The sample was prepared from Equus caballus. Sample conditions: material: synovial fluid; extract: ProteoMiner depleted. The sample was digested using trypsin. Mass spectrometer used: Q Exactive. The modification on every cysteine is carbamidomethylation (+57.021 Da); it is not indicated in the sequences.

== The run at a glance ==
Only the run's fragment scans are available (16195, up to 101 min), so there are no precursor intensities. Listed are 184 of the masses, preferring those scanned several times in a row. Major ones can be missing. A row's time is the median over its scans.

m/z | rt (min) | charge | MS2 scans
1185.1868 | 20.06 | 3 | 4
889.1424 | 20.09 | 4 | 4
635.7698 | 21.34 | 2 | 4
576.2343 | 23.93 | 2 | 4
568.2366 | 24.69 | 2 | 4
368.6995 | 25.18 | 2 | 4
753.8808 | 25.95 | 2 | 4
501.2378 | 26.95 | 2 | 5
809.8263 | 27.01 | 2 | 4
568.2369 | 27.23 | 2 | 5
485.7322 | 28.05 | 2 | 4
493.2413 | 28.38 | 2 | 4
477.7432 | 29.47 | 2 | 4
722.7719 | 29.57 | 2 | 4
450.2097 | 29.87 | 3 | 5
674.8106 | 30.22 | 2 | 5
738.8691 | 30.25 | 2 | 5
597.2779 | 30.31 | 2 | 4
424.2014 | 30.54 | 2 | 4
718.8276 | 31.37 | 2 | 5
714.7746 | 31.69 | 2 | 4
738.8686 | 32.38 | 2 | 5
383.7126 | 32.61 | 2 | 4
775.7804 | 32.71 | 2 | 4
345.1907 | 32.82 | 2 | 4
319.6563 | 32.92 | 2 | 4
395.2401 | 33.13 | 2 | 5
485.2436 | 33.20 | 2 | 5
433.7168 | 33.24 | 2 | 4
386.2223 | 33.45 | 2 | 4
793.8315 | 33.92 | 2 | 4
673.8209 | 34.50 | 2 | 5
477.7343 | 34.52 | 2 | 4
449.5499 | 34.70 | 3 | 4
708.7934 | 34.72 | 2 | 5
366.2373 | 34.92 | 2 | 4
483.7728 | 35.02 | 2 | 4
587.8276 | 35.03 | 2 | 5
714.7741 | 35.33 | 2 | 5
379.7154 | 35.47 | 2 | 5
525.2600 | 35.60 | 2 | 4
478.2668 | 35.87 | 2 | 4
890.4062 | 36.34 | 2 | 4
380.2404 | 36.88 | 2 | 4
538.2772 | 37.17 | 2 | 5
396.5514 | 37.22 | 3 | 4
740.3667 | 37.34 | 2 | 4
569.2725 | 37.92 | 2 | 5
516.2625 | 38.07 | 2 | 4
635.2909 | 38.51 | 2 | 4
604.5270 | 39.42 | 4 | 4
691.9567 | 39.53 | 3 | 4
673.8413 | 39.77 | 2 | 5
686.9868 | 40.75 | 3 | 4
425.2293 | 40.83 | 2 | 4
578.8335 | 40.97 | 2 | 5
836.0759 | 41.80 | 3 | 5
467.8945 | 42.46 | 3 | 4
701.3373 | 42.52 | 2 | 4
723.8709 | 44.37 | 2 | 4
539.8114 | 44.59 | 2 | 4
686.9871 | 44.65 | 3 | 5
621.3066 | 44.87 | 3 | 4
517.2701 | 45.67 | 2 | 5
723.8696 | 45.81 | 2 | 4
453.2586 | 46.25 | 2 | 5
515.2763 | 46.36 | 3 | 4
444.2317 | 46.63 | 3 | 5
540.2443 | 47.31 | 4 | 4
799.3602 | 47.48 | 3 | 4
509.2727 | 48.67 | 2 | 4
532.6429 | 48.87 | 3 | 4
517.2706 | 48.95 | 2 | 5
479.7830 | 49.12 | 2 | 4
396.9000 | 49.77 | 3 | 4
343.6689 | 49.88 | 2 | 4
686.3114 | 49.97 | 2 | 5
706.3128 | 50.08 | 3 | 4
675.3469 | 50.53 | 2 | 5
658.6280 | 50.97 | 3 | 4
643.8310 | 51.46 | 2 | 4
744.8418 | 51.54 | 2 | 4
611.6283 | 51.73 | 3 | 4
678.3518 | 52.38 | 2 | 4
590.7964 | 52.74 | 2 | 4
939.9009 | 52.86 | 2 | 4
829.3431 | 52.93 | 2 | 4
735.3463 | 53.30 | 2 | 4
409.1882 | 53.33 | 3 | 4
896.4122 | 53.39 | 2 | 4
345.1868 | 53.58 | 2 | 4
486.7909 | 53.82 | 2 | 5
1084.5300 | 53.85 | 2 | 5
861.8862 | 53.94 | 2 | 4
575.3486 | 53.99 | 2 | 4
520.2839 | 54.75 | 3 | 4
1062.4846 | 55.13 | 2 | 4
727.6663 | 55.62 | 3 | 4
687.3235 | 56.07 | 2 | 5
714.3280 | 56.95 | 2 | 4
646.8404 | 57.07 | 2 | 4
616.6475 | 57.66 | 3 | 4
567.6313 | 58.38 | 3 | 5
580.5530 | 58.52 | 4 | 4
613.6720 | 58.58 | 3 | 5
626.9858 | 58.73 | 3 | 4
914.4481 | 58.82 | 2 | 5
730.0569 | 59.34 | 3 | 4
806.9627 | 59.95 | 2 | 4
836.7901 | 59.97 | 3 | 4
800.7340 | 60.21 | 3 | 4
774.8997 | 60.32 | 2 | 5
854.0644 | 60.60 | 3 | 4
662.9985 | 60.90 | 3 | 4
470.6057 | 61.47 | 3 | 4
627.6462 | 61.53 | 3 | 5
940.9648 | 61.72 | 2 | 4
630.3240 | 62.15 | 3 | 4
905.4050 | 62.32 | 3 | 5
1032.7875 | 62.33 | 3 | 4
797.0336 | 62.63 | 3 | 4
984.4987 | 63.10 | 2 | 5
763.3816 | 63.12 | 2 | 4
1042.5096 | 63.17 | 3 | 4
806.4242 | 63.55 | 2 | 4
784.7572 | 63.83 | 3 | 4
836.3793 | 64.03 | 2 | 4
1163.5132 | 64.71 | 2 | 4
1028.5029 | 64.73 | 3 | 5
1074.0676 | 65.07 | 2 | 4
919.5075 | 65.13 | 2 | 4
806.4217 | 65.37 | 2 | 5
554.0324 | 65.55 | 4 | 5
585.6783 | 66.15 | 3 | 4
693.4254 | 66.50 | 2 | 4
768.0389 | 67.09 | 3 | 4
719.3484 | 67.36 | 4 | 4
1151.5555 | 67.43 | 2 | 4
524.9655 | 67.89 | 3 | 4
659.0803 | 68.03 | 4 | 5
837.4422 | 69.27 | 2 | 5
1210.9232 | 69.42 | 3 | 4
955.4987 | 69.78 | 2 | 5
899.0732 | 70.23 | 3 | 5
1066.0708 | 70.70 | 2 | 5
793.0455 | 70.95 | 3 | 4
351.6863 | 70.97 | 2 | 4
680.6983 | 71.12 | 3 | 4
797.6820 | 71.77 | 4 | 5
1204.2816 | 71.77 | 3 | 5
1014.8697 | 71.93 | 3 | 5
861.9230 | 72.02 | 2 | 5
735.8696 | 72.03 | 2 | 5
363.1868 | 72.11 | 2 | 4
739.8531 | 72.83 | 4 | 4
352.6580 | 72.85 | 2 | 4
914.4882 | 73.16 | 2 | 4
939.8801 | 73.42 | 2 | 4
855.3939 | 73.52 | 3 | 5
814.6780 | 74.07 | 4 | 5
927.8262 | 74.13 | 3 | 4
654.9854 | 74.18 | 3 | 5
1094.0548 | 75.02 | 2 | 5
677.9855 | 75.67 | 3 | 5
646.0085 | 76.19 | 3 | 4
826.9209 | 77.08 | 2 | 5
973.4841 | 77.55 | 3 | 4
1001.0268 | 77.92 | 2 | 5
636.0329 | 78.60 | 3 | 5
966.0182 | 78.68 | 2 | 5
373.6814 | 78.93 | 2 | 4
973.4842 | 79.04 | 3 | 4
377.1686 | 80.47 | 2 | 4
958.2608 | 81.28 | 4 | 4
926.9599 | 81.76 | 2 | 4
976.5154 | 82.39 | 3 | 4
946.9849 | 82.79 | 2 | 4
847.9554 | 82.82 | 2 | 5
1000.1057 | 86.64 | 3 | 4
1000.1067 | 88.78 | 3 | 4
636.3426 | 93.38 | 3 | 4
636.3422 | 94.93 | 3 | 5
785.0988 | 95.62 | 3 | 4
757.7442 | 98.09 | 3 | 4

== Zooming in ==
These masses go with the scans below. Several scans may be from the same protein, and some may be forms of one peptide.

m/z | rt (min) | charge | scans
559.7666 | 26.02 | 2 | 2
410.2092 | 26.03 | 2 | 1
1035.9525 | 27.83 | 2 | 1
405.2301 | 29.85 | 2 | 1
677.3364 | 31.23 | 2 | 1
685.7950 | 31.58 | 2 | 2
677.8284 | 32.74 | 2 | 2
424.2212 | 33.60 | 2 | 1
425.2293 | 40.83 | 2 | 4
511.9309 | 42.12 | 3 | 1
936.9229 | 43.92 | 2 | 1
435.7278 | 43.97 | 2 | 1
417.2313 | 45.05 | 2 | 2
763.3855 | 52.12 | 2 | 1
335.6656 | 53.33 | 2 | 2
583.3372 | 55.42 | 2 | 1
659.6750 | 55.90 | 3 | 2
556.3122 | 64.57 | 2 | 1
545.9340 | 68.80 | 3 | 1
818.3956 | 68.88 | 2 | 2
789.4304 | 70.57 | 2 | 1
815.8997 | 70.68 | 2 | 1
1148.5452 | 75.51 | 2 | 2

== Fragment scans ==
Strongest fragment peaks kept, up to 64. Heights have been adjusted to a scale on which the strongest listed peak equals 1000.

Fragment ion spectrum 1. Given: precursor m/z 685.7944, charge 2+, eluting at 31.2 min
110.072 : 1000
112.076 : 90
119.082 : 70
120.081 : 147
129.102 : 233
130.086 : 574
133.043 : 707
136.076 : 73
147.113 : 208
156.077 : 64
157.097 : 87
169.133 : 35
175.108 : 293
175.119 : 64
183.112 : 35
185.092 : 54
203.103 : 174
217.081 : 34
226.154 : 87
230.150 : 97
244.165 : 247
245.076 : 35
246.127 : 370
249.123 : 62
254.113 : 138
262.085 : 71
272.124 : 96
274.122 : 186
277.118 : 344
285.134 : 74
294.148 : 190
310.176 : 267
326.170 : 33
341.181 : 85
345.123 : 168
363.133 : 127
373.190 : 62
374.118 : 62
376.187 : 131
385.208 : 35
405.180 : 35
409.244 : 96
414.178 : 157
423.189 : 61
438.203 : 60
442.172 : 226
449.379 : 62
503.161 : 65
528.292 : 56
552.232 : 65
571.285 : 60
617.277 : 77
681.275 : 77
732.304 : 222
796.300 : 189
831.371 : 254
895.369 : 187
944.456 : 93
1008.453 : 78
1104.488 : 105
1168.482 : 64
Hits:
- TTCLVDEEEM[Oxidation]K - near certain, 99%
Source protein: Inter-alpha-trypsin inhibitor heavy chain H1 (ITIH1, A0A9L0S1S1)
Annotated peaks: 129.102 y1-H2O, 130.086 y1-NH3, 133.043 imm C(cam), 147.113 y1, 175.108 a2, 185.092 b2-H2O, 203.103 b2, 230.150 y2-CH4SO, 277.118 y2-NH3, 294.148 y2, 345.123 b3-H2O, 363.133 b3, 373.190 int CLV, 374.118 int DEE, 405.180 y3-H2O, 423.189 y3, 503.161 int DEEE, 552.232 y4, 617.277 y5-CH4SO, 681.275 y5, 732.304 y6-CH4SO, 796.300 y6, 831.371 y7-CH4SO, 895.369 y7, 944.456 y8-CH4SO, 1008.453 y8, 1104.488 y9-CH4SO, 1168.482 y9

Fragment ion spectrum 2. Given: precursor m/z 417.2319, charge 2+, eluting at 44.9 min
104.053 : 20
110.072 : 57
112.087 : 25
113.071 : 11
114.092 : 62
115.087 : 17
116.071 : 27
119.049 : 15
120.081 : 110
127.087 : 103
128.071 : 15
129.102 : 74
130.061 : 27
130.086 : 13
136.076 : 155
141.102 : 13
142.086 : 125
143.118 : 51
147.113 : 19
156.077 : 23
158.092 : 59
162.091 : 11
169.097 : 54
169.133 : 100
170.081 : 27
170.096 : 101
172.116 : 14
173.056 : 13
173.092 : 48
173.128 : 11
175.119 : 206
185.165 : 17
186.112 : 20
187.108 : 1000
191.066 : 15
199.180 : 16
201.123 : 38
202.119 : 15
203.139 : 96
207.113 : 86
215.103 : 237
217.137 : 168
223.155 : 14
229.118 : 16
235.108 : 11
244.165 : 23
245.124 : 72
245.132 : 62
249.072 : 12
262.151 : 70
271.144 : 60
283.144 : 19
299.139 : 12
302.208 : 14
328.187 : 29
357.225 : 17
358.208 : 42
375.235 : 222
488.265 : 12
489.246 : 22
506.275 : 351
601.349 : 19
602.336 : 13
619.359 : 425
Hits:
- DVLMISR - near certain, 99%
Source protein: Immunoglobulin heavy constant mu (IGHM, A0A5F5PLA4)
Annotated peaks: 104.053 imm M, 112.087 imm R-NH3, 158.092 y1-NH3, 173.128 int IS-CO, 175.119 y1, 187.108 a2, 201.123 int IS, 215.103 b2, 217.137 int LM-CO, 245.124 y2-NH3, 245.132 int LM, 262.151 y2, 328.187 b3, 357.225 y3-H2O, 358.208 y3-NH3, 375.235 y3, 488.265 y4-H2O, 489.246 y4-NH3, 506.275 y4, 601.349 y5-H2O, 602.336 y5-NH3, 619.359 y5

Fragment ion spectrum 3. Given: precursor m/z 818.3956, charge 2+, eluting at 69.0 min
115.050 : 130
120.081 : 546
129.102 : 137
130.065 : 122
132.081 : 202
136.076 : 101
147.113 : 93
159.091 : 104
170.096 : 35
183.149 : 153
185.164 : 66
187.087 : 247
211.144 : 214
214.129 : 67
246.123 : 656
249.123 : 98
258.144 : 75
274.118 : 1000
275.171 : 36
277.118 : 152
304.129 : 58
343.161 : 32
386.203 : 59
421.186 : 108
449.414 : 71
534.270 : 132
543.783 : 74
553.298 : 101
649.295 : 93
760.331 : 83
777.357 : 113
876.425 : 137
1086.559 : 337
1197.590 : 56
Hits:
- SWFEPLVQDMQQK - near certain, 99%
Source protein: Apolipoprotein E (APOE, F6VBP9)
Annotated peaks: 120.081 imm F, 129.102 y1-H2O, 147.113 y1, 159.091 imm W, 183.149 int PL-CO, 211.144 int PL, 246.123 a2, 249.123 int FE-CO, 258.144 y2-NH3, 274.118 b2, 275.171 y2, 277.118 int FE, 343.161 int VQD, 386.203 y3-NH3, 421.186 b3, 534.270 y4, 543.783 y9²⁺, 553.298 int PLVQD, 649.295 y5, 760.331 y6-NH3, 777.357 y6, 876.425 y7, 1086.559 y9, 1197.590 y10-H2O

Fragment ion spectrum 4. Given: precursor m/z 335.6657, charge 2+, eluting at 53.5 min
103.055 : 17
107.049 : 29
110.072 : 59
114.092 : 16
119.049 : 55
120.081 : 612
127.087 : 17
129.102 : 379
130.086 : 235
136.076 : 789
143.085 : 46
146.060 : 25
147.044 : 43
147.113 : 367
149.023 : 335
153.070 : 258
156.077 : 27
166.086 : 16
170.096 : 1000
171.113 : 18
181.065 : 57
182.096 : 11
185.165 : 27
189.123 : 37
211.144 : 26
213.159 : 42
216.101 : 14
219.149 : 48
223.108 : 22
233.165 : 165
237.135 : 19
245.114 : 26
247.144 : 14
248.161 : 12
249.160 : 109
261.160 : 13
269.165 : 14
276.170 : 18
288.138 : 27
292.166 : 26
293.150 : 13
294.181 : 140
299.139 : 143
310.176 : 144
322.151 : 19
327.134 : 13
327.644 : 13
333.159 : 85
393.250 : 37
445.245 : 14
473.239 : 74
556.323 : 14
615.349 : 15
Hits: no peptide assigned

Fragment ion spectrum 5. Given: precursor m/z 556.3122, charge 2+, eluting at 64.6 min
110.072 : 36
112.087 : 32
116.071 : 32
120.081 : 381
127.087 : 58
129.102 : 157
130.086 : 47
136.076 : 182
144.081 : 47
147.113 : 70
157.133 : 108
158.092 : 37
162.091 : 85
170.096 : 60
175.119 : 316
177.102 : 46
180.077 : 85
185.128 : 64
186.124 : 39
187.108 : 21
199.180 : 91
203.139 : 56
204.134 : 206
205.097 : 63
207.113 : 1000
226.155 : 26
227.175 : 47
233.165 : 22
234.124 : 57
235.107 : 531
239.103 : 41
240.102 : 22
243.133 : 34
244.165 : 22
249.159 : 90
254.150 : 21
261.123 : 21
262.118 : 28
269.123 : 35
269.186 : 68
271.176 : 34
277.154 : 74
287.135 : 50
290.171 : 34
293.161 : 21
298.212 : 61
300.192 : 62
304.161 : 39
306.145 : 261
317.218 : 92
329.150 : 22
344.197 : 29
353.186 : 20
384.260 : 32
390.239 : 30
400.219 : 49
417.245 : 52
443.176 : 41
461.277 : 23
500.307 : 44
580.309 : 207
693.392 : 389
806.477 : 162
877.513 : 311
Hits:
- SFAILYLER - near certain, 99%
Source protein: TNF receptor associated factor 2 (C8G, F6Y0C1)
Annotated peaks: 112.087 imm R-NH3, 120.081 imm F, 136.076 imm Y, 157.133 int AI-CO, 158.092 y1-NH3, 175.119 y1, 185.128 int AI, 199.180 int IL-CO, 207.113 a2, 227.175 int IL, 235.107 b2, 243.133 int LE, 249.159 int LY-CO, 277.154 int LY, 287.135 y2-NH3, 298.212 int AIL, 304.161 y2, 306.145 b3, 390.239 int ILY, 400.219 y3-NH3, 417.245 y3, 461.277 int AILY, 580.309 y4, 693.392 y5, 806.477 y6, 877.513 y7

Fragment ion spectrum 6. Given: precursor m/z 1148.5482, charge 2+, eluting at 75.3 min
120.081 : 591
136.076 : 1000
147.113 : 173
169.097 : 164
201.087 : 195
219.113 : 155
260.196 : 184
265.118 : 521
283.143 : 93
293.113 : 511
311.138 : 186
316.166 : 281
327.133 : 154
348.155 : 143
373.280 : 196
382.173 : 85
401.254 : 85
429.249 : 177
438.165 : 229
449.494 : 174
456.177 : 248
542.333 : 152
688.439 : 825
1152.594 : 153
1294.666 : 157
Hits:
- EYYFAEAQAADFSDPAFILK - very likely, 90%
Source protein: Serpin family D member 1 (SERPIND1, F7BM31)
Annotated peaks: 120.081 imm F, 136.076 imm Y, 147.113 y1, 169.097 int PA, 201.087 int AE, 219.113 int FA, 260.196 y2, 265.118 a2, 283.143 int YF-CO, 293.113 b2, 311.138 int YF, 316.166 int PAF, 327.133 int YY, 348.155 int FAE, 373.280 y3, 382.173 int YFA, 429.249 int PAFI, 438.165 b3-H2O, 456.177 b3, 542.333 int PAFIL, 688.439 y6, 1152.594 y10, 1294.666 y12

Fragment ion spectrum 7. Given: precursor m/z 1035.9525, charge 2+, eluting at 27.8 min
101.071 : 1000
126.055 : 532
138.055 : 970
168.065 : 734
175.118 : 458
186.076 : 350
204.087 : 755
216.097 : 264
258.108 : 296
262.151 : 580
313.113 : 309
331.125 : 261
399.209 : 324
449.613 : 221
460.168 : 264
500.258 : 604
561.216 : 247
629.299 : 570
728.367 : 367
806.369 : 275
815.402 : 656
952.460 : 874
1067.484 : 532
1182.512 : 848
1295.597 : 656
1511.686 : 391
Hits:
- DSQETSQLDDHSVETHSR - near certain, 99%
Source protein: Secreted phosphoprotein 1 (SPP1, F7AYC1)
Annotated peaks: 101.071 imm Q, 175.118 y1, 216.097 int SQ, 258.108 int QE, 262.151 y2, 313.113 b3-H2O, 331.125 b3, 399.209 y3, 460.168 b4, 500.258 y4, 561.216 b5, 629.299 y5, 728.367 y6, 806.369 y14²⁺, 815.402 y7, 952.460 y8, 1067.484 y9, 1182.512 y10, 1295.597 y11

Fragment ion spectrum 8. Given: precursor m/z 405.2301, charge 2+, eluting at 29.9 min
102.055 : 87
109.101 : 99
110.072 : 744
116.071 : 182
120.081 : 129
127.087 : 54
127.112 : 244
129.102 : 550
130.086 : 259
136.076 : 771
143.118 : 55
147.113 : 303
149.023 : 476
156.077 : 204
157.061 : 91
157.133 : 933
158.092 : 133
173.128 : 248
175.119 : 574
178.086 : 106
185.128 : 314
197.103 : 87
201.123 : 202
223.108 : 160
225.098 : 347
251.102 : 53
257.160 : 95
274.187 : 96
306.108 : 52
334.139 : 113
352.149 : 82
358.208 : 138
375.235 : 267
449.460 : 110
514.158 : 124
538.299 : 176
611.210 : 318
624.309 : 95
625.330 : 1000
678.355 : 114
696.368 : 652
Hits:
- LASYTVR - near certain, 99%
Source protein: Sushi, nidogen and EGF-like domain-containing protein 1 (SNED1, F6RXB8)
Annotated peaks: 136.076 imm Y, 157.133 a2, 158.092 y1-NH3, 173.128 int TV-CO, 175.119 y1, 185.128 b2, 201.123 int TV, 223.108 int SY-CO, 251.102 int SY, 257.160 y2-NH3, 274.187 y2, 334.139 int SYT-H2O, 352.149 int SYT, 358.208 y3-NH3, 375.235 y3, 538.299 y4, 625.330 y5, 678.355 y6-H2O, 696.368 y6

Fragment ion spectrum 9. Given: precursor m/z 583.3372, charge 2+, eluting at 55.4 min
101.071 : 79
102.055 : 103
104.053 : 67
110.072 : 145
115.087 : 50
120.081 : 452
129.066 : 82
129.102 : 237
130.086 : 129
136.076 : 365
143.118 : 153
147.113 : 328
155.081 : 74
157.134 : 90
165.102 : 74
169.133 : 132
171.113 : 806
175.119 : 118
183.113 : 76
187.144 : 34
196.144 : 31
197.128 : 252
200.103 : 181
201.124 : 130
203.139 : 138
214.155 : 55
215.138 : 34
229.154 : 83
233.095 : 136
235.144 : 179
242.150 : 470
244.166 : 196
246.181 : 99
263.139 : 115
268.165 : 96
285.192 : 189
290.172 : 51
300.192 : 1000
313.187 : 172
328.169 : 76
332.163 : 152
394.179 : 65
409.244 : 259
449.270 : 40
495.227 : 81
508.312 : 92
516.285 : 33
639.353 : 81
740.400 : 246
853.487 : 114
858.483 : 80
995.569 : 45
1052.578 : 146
Hits:
- IGAAITMVYVK - near certain, 99%
Source protein: Complement component C8 beta chain (C8B, A0A3Q2LBD1)
Annotated peaks: 101.071 int GA-CO, 104.053 imm M, 129.066 int GA, 129.102 y1-H2O, 130.086 y1-NH3, 136.076 imm Y, 143.118 a2, 147.113 y1, 171.113 b2, 187.144 int IT-CO, 197.128 int IT-H2O, 200.103 int GAA, 214.155 a3, 215.138 int IT, 229.154 y2-NH3, 233.095 int TM, 235.144 int VY-CO, 242.150 b3, 246.181 y2, 263.139 int VY, 285.192 a4, 313.187 b4, 332.163 int TMV, 394.179 int MVY, 409.244 y3, 495.227 int TMVY, 508.312 y4, 639.353 y5, 740.400 y6, 853.487 y7, 1052.578 y10

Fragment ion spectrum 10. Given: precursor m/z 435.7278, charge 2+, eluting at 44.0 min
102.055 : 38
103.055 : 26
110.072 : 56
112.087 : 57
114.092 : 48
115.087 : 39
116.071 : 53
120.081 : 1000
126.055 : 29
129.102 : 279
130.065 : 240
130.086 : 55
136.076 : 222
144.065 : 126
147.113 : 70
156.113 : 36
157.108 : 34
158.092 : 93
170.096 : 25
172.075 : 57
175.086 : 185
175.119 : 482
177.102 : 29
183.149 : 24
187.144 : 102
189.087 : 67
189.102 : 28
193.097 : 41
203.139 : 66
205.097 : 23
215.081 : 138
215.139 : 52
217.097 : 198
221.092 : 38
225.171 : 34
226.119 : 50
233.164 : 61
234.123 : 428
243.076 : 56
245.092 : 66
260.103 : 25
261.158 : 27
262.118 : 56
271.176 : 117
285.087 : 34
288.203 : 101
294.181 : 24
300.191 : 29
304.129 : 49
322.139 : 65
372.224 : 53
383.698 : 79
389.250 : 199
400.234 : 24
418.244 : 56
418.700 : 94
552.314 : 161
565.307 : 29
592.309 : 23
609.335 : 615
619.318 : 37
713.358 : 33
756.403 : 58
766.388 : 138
Hits:
- NFGYTLR - near certain, 99%
Source protein: Serpin family D member 1 (SERPIND1, F7BM31)
Annotated peaks: 112.087 imm R-NH3, 120.081 imm F, 136.076 imm Y, 157.108 y1-H2O, 158.092 y1-NH3, 175.119 y1, 177.102 int FG-CO, 187.144 int TL-CO, 193.097 int GY-CO, 205.097 int FG, 215.139 int TL, 221.092 int GY, 234.123 a2, 245.092 b2-NH3, 262.118 b2, 271.176 y2-NH3, 288.203 y2, 304.129 int GYT-H2O, 322.139 int GYT, 372.224 y3-NH3, 389.250 y3, 552.314 y4, 592.309 y5-NH3, 609.335 y5, 756.403 y6

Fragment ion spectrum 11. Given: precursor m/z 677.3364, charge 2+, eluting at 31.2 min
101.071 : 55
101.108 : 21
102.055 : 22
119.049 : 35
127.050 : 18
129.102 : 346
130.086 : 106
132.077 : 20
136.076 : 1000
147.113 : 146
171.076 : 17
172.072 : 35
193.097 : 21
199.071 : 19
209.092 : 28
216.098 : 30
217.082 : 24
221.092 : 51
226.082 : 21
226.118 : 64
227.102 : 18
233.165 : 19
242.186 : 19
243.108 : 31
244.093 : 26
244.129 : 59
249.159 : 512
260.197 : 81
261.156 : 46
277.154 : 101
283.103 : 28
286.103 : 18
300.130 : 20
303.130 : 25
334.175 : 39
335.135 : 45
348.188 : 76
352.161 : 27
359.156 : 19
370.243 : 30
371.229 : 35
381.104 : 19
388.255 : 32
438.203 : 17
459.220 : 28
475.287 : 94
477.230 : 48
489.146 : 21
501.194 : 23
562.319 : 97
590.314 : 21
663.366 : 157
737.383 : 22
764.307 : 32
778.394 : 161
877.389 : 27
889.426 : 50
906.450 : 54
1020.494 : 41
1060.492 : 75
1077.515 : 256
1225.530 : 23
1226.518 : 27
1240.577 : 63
Hits:
- IYGNQDTSSQLK - near certain, 99%
Source protein: Inter-alpha-trypsin inhibitor heavy chain 2 (ITIH2, F7DAF6)
Annotated peaks: 101.071 imm Q, 101.108 imm K, 129.102 y1-H2O, 130.086 y1-NH3, 136.076 imm Y, 147.113 y1, 172.072 int GN, 193.097 int YG-CO, 199.071 int DT-H2O, 216.098 int SQ, 217.082 int DT, 221.092 int YG, 242.186 y2-H2O, 243.108 int NQ, 244.093 int QD, 249.159 a2, 260.197 y2, 277.154 b2, 300.130 int GNQ, 303.130 int SSQ, 334.175 b3, 335.135 int YGN, 370.243 y3-H2O, 371.229 y3-NH3, 388.255 y3, 475.287 y4, 562.319 y5, 663.366 y6, 778.394 y7, 889.426 y8-NH3, 906.450 y8, 1020.494 y9, 1060.492 y10-NH3, 1077.515 y10, 1240.577 y11
Likely interfering peptide: KDDEEFIESNK [z=2] - 244.129 b2, 261.156 y2, 348.188 y3, 359.156 b3, 477.230 y4, 590.314 y5, 737.383 y6, 764.307 b6, 877.389 b7

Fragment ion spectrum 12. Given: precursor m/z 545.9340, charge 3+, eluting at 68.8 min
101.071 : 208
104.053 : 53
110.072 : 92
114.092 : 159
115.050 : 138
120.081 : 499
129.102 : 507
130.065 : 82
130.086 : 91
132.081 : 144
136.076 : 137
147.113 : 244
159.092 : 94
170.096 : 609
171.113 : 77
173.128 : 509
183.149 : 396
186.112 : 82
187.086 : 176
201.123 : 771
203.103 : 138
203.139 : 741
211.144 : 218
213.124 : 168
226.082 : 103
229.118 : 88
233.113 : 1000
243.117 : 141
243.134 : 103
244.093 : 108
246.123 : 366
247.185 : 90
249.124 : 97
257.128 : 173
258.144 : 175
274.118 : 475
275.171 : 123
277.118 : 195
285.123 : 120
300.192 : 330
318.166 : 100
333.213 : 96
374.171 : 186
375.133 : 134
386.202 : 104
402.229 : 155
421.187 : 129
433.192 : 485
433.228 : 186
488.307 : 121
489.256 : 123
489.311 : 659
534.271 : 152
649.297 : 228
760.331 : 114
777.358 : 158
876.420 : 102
The same neutral mass as scan 3, in a different charge state and at about the same time. The peaks in common include scan 3's b2, b3, y1, y2, y4, y5, y6 and y7.
Hits:
- SWFEPLVQDMQQK - near certain, 99%
Source protein: Apolipoprotein E (APOE, F6VBP9)
Annotated peaks: 101.071 imm Q, 104.053 imm M, 120.081 imm F, 129.102 y1-H2O, 130.086 y1-NH3, 147.113 y1, 159.092 imm W, 246.123 a2, 258.144 y2-NH3, 274.118 b2, 275.171 y2, 374.171 int FEP, 375.133 int QDM, 386.202 y3-NH3, 421.187 b3, 534.271 y4, 649.297 y5, 760.331 y6-NH3, 777.358 y6, 876.420 y7

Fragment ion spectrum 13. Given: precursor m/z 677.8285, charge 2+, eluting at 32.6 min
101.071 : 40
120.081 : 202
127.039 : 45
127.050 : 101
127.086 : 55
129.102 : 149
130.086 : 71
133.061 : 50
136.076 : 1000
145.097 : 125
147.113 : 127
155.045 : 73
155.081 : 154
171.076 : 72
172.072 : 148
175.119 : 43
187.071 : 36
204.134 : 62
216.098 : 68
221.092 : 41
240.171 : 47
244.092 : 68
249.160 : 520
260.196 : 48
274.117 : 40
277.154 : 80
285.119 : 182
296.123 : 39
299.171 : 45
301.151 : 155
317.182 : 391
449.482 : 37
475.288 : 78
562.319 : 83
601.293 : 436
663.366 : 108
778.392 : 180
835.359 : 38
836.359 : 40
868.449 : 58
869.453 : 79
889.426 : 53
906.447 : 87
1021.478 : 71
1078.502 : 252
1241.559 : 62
Compared with scan 11, the neutral mass is about 0.98 Da heavier. Shared peaks include that scan's b2, y1, y2, y4, y5, y6, y7 and y8. Shifted by that mass: that scan's y9 to 1021.478, y10 to 1078.502, y11 to 1241.559.
Hits:
- IYGN[Deamidated]QDTSSQLK - near certain, 98%
Source protein: Inter-alpha-trypsin inhibitor heavy chain 2 (ITIH2, F7DAF6)
Annotated peaks: 101.071 imm Q, 129.102 y1-H2O, 130.086 y1-NH3, 136.076 imm Y, 147.113 y1, 216.098 int SQ, 221.092 int YG, 244.092 int N[Deamidated]Q, 249.160 a2, 260.196 y2, 277.154 b2, 475.288 y4, 562.319 y5, 663.366 y6, 778.392 y7, 889.426 y8-NH3, 906.447 y8, 1021.478 y9, 1078.502 y10, 1241.559 y11

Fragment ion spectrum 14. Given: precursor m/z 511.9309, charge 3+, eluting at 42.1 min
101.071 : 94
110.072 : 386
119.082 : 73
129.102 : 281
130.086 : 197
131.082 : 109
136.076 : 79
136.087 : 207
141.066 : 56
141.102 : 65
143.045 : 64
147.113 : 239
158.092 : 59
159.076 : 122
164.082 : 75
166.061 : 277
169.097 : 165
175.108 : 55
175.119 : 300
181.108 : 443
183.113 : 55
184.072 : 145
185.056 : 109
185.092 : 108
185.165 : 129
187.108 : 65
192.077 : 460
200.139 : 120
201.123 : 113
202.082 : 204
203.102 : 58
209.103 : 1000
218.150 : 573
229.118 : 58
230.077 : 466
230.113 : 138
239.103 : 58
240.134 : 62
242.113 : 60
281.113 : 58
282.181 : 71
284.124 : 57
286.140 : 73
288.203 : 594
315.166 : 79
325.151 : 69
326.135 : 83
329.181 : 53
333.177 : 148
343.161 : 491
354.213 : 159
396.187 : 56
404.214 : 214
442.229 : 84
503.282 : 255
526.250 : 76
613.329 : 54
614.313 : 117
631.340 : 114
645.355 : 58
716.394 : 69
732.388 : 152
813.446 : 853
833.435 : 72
Hits:
- NDLVSATTTQVADAK - near certain, 99%
Source protein: Inter-alpha-trypsin inhibitor heavy chain 2 (ITIH2, F7DAF6)
Annotated peaks: 101.071 imm Q, 129.102 y1-H2O, 130.086 y1-NH3, 147.113 y1, 200.139 y2-H2O, 201.123 y2-NH3, 202.082 a2, 218.150 y2, 230.077 b2, 286.140 int VAD, 315.166 a3, 325.151 b3-H2O, 326.135 b3-NH3, 329.181 int TQV, 333.177 y3, 343.161 b3, 404.214 y4, 442.229 b4, 503.282 y5, 613.329 y6-H2O, 614.313 y6-NH3, 631.340 y6, 732.388 y7, 833.435 y8

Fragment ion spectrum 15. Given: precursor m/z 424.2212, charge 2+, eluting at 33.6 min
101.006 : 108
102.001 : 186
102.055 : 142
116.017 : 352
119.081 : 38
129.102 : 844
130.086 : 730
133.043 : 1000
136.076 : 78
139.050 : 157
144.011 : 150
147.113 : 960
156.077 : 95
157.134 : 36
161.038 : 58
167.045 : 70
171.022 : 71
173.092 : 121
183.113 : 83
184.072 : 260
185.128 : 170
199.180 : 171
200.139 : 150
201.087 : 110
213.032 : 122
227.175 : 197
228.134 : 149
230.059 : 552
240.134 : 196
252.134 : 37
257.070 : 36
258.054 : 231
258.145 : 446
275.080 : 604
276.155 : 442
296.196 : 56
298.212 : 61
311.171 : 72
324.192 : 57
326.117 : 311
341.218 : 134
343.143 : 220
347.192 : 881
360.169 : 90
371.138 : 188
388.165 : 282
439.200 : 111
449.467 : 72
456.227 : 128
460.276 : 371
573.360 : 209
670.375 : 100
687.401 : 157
Hits:
- CNLLAEK - near certain, 99%
Source protein: Alpha-2-HS-glycoprotein (AHSG, A0A5F5Q0V8)
Annotated peaks: 102.055 imm E, 129.102 y1-H2O, 130.086 y1-NH3, 133.043 a1, 147.113 y1, 157.134 int LA-CO, 173.092 int AE-CO, 185.128 int LA, 199.180 int LL-CO, 200.139 int NL-CO, 201.087 int AE, 227.175 int LL, 228.134 int NL, 257.070 b2-H2O, 258.054 b2-NH3, 258.145 y2-H2O, 275.080 b2, 276.155 y2, 298.212 int LLA, 341.218 int NLL, 347.192 y3, 360.169 a3, 371.138 b3-NH3, 388.165 b3, 460.276 y4, 573.360 y5, 670.375 y6-NH3, 687.401 y6

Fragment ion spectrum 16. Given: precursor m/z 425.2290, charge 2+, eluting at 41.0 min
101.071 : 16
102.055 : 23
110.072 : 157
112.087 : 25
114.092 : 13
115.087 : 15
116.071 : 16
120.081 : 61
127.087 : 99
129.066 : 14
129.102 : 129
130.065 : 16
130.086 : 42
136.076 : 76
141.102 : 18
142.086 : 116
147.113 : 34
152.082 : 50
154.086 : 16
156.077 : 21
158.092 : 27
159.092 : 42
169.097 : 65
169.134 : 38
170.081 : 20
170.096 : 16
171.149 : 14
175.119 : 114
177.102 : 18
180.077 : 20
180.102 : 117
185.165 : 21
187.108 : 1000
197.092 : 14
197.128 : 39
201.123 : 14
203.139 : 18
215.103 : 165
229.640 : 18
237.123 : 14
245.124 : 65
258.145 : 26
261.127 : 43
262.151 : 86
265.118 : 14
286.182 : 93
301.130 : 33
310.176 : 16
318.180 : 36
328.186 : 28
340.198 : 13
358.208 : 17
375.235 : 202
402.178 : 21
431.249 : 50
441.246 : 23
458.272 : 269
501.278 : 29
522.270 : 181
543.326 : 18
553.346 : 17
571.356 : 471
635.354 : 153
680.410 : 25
Relative to scan 2, the neutral mass is about 15.99 Da heavier. Shared peaks include scan 2's b2, b3, y1, y2 and y3. Moved by the same mass: scan 2's y4 to 522.270, y5 to 635.354.
Hits:
- DVLM[Oxidation]ISR - near certain, 99%
Source protein: Immunoglobulin heavy constant mu (IGHM, A0A5F5PLA4)
Annotated peaks: 112.087 imm R-NH3, 158.092 y1-NH3, 175.119 y1, 187.108 a2, 197.092 b2-H2O, 201.123 int IS, 215.103 b2, 245.124 y2-NH3, 261.127 int LM[Oxidation], 262.151 y2, 286.182 y5-CH4SO²⁺, 310.176 b3-H2O, 318.180 y5²⁺, 328.186 b3, 358.208 y3-NH3, 375.235 y3, 458.272 y4-CH4SO, 522.270 y4, 571.356 y5-CH4SO, 635.354 y5

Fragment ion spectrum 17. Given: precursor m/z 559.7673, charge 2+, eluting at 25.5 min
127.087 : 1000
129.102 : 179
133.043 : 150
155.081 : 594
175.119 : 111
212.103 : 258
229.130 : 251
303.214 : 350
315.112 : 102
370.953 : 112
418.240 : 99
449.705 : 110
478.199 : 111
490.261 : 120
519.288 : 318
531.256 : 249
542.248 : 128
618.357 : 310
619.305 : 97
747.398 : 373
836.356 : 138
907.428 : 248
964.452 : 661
Hits:
- GPGCEVTDRK - near certain, 99%
Source protein: Complement component C8 beta chain (C8B, A0A3Q2LBD1)
Annotated peaks: 127.087 a2, 129.102 y1-H2O, 133.043 imm C(cam), 155.081 b2, 212.103 b3, 303.214 y2, 315.112 int PGC, 418.240 y3, 478.199 b9-NH3²⁺, 519.288 y4, 531.256 y9²⁺, 618.357 y5, 747.398 y6, 907.428 y7, 964.452 y8

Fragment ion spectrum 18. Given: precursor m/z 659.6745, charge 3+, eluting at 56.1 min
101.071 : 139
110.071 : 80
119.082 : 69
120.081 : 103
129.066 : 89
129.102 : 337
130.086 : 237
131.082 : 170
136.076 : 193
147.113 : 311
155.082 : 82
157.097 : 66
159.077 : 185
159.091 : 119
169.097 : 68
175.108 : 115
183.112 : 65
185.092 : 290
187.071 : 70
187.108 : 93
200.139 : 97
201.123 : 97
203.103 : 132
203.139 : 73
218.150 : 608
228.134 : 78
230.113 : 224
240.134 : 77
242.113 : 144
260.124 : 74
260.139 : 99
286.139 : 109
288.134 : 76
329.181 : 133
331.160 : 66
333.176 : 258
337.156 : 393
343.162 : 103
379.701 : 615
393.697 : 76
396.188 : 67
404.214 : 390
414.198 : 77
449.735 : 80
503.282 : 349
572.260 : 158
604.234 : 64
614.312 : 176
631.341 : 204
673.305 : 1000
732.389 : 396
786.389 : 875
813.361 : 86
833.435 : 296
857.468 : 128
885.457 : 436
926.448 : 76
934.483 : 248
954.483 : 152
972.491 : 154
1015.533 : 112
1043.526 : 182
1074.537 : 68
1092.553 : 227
Compared with scan 14, this peptide measures about 443.23 Da heavier. Shared peaks include that scan's y1, y2, y3, y4, y5, y6, y7 and y8. Moved by the same mass: scan 14's b2 to 673.305 (b5 here), b3 to 786.389 (b6 here), b4 to 885.457 (b7 here).
Hits:
- TWRNDLVSATTTQVADAK - near certain, 99%
Source protein: Inter-alpha-trypsin inhibitor heavy chain 2 (ITIH2, F7DAF6)
Annotated peaks: 101.071 imm Q, 129.102 y1-H2O, 130.086 y1-NH3, 131.082 int SA-CO, 147.113 y1, 159.077 int SA, 159.091 imm W, 169.097 int VS-H2O, 175.108 int TT-CO, 185.092 int TT-H2O, 187.071 int AD, 187.108 int VS, 200.139 y2-H2O, 201.123 y2-NH3, 203.103 int TT, 218.150 y2, 228.134 int QV, 230.113 int TQ, 242.113 int SAT-H2O, 260.124 int SAT, 260.139 a2, 286.139 int VAD, 288.134 b2, 329.181 int TQV, 331.160 int TTQ, 333.176 y3, 337.156 b5²⁺, 343.162 int NDL, 393.697 b6²⁺, 404.214 y4, 414.198 int QVAD, 503.282 y5, 572.260 int WRND, 614.312 y6-NH3, 631.341 y6, 673.305 b5, 732.389 y7, 786.389 b6, 833.435 y8, 857.468 a7, 885.457 b7, 934.483 y9, 954.483 b8-H2O, 972.491 b8, 1015.533 a9, 1043.526 b9, 1074.537 y11-H2O, 1092.553 y11

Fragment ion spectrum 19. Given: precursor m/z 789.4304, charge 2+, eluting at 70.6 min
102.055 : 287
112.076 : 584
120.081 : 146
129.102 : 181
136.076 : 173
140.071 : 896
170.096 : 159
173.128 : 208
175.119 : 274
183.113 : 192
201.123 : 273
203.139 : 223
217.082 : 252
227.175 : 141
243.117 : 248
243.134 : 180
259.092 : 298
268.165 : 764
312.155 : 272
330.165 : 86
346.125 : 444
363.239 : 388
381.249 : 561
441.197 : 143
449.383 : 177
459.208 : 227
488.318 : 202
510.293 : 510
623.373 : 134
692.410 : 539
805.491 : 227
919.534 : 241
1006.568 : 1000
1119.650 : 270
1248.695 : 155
Hits:
- LSEEISNLGFSLLR - near certain, 99%
Source protein: Serpin family A member 10 (SERPINA10, A0A5F5Q4D2)
Annotated peaks: 102.055 imm E, 120.081 imm F, 173.128 a2, 175.119 y1, 183.113 b2-H2O, 201.123 b2, 217.082 int SE, 227.175 int LL, 243.134 int EI, 259.092 int EE, 312.155 b3-H2O, 330.165 b3, 346.125 int SEE, 441.197 b4-H2O, 459.208 b4, 488.318 y4, 692.410 y6, 805.491 y7, 919.534 y8, 1006.568 y9, 1119.650 y10, 1248.695 y11

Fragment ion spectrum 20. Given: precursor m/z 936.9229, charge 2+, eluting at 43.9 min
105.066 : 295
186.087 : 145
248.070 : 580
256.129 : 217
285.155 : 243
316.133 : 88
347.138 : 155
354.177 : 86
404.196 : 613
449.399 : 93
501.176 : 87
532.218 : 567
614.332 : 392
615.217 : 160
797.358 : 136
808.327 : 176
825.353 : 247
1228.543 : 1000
Hits:
- SCVNAIPDQCNPLPCK - very likely, 90%
Source protein: Vitamin K-dependent protein S (PROS1, A0A3Q2HAN3)
Annotated peaks: 186.087 int NA, 248.070 b2, 285.155 int VNA, 347.138 b3, 404.196 y3, 501.176 int PDQC, 532.218 b5, 614.332 y5, 615.217 int PDQCN, 1228.543 y10

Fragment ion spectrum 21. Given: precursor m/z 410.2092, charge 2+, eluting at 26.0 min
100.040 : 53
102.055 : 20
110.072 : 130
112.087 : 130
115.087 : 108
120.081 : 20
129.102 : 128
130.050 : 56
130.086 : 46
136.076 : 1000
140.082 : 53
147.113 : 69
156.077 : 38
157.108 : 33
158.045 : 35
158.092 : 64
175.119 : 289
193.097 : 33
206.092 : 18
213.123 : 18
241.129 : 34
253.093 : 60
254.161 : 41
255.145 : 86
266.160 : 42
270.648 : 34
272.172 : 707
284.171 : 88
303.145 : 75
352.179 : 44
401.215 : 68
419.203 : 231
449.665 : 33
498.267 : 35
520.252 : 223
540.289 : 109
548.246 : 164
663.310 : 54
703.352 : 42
Hits:
- KNGTM[Oxidation]PR - very likely, 90%
Source protein: Ankyrin repeat and SOCS box protein 8 (ASB8, F6YTT0)
Annotated peaks: 112.087 imm R-NH3, 157.108 y1-H2O, 158.092 y1-NH3, 175.119 y1, 254.161 y2-H2O, 255.145 y2-NH3, 272.172 y2, 401.215 b4, 419.203 y3, 520.252 y4, 548.246 b5

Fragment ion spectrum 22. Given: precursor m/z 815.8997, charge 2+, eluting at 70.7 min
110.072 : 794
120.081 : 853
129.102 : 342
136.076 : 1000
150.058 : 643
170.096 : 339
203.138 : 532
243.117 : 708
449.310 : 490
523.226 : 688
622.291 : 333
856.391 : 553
Hits:
- HDGNVVFSPLGLSSAM - very likely, 90%
Source protein: Serpin family A member 10 (SERPINA10, A0A5F5Q4D2)
Annotated peaks: 110.072 imm H, 120.081 imm F, 150.058 y1, 523.226 b5, 622.291 b6, 856.391 b8

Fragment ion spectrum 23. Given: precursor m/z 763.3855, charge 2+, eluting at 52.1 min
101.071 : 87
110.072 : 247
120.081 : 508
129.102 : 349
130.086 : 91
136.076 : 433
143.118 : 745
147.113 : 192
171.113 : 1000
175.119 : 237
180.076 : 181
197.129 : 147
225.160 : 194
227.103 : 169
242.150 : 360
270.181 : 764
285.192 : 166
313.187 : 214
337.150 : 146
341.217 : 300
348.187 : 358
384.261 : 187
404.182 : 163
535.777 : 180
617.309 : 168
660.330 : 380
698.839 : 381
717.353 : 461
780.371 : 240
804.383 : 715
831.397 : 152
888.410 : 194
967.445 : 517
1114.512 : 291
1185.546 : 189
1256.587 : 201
Hits:
- GIVAAFYSGPSQSNK - near certain, 99%
Source protein: Phosphatidylinositol-glycan-specific phospholipase D (GPLD1, A0A9L0RLW0)
Annotated peaks: 101.071 imm Q, 120.081 imm F, 129.102 y1-H2O, 130.086 y1-NH3, 136.076 imm Y, 143.118 a2, 147.113 y1, 171.113 b2, 242.150 int VAA, 270.181 b3, 341.217 b4, 348.187 y3, 660.330 y6, 717.353 y7, 804.383 y8, 967.445 y9, 1114.512 y10, 1185.546 y11, 1256.587 y12

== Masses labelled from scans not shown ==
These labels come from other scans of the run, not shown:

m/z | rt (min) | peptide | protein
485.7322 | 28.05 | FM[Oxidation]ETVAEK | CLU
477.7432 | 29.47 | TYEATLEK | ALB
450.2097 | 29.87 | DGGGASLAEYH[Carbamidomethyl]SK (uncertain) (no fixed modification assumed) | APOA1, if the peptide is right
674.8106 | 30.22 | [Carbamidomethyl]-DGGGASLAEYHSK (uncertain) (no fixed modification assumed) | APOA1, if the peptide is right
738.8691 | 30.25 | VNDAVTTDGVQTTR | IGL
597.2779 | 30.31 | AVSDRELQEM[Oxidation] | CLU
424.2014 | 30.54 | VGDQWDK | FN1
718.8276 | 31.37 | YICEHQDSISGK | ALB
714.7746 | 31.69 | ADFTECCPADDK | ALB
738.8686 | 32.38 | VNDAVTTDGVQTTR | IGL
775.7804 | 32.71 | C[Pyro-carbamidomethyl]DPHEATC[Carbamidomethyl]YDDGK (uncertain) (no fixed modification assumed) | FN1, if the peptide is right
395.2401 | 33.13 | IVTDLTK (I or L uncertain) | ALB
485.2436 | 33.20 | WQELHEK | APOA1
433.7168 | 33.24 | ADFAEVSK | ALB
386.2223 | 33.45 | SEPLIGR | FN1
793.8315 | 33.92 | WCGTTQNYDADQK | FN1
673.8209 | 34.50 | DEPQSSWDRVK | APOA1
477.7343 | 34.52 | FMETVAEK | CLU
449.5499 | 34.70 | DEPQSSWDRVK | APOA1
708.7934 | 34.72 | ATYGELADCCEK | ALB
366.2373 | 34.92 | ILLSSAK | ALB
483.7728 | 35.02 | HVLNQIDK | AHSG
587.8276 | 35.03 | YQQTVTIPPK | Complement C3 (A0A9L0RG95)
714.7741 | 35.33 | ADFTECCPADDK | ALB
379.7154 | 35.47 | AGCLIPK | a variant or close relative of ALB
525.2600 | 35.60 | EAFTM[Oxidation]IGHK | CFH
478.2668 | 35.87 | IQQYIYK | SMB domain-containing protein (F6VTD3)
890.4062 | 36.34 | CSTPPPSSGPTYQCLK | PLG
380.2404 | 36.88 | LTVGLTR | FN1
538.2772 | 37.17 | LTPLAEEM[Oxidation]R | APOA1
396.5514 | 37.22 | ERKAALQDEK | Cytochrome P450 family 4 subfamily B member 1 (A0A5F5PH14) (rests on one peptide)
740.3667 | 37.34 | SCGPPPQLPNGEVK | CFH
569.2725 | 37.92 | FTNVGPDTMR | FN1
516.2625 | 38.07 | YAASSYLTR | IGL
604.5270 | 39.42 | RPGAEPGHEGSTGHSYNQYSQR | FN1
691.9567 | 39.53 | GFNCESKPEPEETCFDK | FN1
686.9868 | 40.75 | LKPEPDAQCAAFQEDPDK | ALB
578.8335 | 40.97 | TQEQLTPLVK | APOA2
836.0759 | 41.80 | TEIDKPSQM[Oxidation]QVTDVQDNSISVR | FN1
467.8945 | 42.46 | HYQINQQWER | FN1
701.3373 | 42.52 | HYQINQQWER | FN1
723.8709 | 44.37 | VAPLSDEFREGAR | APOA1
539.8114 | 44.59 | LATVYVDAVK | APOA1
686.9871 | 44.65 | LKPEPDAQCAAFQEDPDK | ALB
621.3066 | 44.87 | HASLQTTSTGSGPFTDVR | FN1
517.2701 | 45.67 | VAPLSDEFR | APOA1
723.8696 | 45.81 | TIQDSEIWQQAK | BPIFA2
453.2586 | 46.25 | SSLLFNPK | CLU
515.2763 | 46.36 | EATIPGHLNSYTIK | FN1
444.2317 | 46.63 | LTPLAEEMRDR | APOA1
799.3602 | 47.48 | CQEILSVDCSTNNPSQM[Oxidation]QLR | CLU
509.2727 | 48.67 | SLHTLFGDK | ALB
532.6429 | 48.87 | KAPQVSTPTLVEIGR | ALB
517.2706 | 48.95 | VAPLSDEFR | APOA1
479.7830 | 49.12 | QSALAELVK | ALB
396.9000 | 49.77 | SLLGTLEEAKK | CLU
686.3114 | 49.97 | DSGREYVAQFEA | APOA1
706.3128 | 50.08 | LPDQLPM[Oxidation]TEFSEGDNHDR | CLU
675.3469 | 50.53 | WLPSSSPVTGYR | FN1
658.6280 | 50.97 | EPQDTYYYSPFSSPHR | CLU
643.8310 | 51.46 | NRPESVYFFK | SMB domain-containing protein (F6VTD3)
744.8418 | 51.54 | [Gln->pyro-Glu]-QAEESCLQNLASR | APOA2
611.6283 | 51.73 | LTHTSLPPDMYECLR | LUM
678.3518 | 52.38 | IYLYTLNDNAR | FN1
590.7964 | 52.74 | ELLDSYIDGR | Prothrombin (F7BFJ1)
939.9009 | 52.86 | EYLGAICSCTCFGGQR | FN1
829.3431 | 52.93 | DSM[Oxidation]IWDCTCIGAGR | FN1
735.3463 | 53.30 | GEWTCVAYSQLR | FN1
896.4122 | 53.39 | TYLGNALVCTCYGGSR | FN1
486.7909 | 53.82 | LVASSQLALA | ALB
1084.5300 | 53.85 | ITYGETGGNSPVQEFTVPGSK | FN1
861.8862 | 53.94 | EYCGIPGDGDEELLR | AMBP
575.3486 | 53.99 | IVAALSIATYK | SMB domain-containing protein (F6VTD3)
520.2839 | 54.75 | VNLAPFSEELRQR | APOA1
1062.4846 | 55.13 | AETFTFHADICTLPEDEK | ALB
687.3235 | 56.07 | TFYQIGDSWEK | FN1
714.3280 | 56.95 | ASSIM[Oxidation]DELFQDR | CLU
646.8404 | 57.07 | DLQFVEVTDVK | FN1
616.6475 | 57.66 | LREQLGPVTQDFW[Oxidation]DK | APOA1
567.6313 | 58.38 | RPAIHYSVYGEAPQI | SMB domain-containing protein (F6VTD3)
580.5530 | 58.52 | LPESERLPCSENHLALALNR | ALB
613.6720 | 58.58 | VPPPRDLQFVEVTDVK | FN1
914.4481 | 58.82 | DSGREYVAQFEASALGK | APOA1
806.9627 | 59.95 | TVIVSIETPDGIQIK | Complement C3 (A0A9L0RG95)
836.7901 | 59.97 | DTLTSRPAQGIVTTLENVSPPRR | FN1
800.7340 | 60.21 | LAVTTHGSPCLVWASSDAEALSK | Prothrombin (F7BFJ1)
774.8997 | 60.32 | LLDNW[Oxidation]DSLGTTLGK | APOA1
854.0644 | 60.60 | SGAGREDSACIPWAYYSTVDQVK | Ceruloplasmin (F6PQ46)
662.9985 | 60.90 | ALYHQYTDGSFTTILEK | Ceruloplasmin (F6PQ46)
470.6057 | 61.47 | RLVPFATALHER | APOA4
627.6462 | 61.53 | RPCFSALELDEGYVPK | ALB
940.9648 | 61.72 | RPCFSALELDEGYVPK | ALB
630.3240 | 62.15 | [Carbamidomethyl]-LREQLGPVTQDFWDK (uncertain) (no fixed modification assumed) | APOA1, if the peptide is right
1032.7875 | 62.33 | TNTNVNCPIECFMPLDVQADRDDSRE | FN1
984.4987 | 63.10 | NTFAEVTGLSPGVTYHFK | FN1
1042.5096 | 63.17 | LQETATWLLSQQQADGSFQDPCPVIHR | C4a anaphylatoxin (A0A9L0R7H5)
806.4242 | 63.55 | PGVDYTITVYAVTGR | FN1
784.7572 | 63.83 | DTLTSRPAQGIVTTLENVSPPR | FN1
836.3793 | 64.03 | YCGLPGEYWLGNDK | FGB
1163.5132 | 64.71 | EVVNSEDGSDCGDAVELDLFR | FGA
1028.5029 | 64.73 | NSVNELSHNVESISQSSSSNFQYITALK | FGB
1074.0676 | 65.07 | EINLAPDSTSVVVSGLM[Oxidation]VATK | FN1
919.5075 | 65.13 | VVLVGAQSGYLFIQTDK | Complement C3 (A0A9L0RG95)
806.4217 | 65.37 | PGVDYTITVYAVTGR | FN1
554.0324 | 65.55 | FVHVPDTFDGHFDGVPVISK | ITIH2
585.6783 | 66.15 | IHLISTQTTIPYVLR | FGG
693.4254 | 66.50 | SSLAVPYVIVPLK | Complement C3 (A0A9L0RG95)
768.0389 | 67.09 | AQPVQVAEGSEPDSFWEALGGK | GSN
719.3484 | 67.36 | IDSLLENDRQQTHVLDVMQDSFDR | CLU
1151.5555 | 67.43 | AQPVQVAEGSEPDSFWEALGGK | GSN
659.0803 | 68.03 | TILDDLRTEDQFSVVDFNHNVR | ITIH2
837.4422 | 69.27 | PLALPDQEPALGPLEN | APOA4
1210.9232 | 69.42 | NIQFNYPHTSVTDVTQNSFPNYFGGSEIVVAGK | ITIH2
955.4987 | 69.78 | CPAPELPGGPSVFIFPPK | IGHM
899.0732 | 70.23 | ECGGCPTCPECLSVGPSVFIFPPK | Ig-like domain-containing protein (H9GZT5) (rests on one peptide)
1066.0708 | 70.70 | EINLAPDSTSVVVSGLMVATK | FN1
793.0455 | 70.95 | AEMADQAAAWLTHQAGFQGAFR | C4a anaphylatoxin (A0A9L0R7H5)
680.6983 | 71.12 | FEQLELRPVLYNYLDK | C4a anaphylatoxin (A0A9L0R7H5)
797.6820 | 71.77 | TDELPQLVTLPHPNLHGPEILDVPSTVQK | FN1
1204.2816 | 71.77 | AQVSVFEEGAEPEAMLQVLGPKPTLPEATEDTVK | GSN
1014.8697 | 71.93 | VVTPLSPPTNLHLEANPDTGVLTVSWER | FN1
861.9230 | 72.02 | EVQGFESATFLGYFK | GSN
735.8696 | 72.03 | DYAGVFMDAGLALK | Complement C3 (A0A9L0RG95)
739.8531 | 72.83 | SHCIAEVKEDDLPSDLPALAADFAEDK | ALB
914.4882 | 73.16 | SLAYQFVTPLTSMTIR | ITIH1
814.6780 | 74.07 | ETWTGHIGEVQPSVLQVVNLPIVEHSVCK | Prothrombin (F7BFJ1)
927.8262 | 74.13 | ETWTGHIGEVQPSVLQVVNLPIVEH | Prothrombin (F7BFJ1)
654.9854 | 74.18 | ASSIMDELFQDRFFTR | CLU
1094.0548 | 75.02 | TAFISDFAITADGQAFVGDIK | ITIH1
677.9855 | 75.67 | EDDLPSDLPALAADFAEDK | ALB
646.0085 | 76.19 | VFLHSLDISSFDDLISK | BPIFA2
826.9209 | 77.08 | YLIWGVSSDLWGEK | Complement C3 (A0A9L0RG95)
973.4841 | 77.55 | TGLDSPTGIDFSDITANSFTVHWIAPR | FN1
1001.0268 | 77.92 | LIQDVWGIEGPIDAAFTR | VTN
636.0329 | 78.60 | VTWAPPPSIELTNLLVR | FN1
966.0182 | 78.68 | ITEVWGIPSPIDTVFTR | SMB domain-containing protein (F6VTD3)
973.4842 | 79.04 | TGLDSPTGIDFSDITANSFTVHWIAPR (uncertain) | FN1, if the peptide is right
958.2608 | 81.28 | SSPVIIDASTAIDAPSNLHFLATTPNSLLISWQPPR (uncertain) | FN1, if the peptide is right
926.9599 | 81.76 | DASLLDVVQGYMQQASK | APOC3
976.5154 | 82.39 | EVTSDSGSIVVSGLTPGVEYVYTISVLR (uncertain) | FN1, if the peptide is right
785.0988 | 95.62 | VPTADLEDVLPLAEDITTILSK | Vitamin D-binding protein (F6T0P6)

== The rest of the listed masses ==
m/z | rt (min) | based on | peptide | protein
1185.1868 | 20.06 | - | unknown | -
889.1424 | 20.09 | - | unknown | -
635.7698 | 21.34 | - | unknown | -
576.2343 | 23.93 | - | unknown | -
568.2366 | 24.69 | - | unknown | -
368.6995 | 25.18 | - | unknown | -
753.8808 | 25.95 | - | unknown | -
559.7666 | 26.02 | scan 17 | GPGCEVTDRK | C8B
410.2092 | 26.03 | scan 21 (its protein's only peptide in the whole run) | KNGTM[Oxidation]PR | ASB8 (rests on one peptide)
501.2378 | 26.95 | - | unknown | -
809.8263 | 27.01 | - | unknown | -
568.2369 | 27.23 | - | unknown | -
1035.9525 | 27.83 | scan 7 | DSQETSQLDDHSVETHSR | SPP1
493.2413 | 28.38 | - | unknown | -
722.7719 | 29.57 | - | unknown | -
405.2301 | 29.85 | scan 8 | LASYTVR | SNED1
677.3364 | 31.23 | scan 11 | IYGNQDTSSQLK | ITIH2
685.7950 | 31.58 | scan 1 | TTCLVDEEEM[Oxidation]K | ITIH1
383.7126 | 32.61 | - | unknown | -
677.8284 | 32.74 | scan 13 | IYGN[Deamidated]QDTSSQLK | ITIH2
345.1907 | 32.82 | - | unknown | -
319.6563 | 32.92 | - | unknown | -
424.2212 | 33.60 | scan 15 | CNLLAEK | AHSG
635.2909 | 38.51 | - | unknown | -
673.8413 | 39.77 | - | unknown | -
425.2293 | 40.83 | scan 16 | DVLM[Oxidation]ISR | IGHM
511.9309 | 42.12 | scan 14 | NDLVSATTTQVADAK | ITIH2
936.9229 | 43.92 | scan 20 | SCVNAIPDQCNPLPCK | PROS1
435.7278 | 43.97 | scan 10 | NFGYTLR | SERPIND1
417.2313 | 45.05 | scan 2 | DVLMISR | IGHM
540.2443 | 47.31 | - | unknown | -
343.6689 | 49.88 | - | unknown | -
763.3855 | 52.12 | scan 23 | GIVAAFYSGPSQSNK | GPLD1
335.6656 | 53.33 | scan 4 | unknown | -
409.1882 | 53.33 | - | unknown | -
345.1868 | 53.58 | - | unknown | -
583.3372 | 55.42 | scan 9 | IGAAITMVYVK | C8B
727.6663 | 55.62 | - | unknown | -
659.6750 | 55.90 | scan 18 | TWRNDLVSATTTQVADAK | ITIH2
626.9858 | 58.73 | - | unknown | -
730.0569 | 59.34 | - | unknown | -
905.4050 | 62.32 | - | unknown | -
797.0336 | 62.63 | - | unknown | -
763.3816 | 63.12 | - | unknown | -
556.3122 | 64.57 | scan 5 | SFAILYLER | C8G
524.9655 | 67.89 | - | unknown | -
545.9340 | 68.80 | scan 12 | SWFEPLVQDMQQK | APOE
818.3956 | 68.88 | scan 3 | SWFEPLVQDMQQK | APOE
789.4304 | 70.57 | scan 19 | LSEEISNLGFSLLR | SERPINA10
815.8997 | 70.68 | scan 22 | HDGNVVFSPLGLSSAM | SERPINA10
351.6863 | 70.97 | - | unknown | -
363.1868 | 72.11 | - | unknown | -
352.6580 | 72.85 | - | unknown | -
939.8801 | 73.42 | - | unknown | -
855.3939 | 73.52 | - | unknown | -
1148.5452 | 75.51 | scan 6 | EYYFAEAQAADFSDPAFILK | SERPIND1
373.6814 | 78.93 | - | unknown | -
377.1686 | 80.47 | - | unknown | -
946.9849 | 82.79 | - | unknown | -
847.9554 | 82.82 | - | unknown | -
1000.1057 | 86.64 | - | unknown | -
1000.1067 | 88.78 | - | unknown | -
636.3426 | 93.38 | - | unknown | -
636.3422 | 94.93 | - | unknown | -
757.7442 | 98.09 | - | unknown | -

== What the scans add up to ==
- Scans 6 and 10: 2 peptides of Serpin family D member 1 (SERPIND1, F7BM31). These scans cover residues 210-216 and 239-258 of its 496 residues.
- Scans 9 and 17: 2 peptides of Complement component C8 beta chain (C8B, A0A3Q2LBD1). These scans cover residues 385-395 and 531-540 of its 590 residues.
- Scans 11, 13, 14 and 18: 3 peptides of Inter-alpha-trypsin inhibitor heavy chain 2 (ITIH2, F7DAF6). These scans cover residues 357-374 and 476-487 of its 946 residues.
- Scans 19 and 22: 2 peptides of Serpin family A member 10 (SERPINA10, A0A5F5Q4D2). These scans cover residues 107-120 and 126-141 of its 476 residues.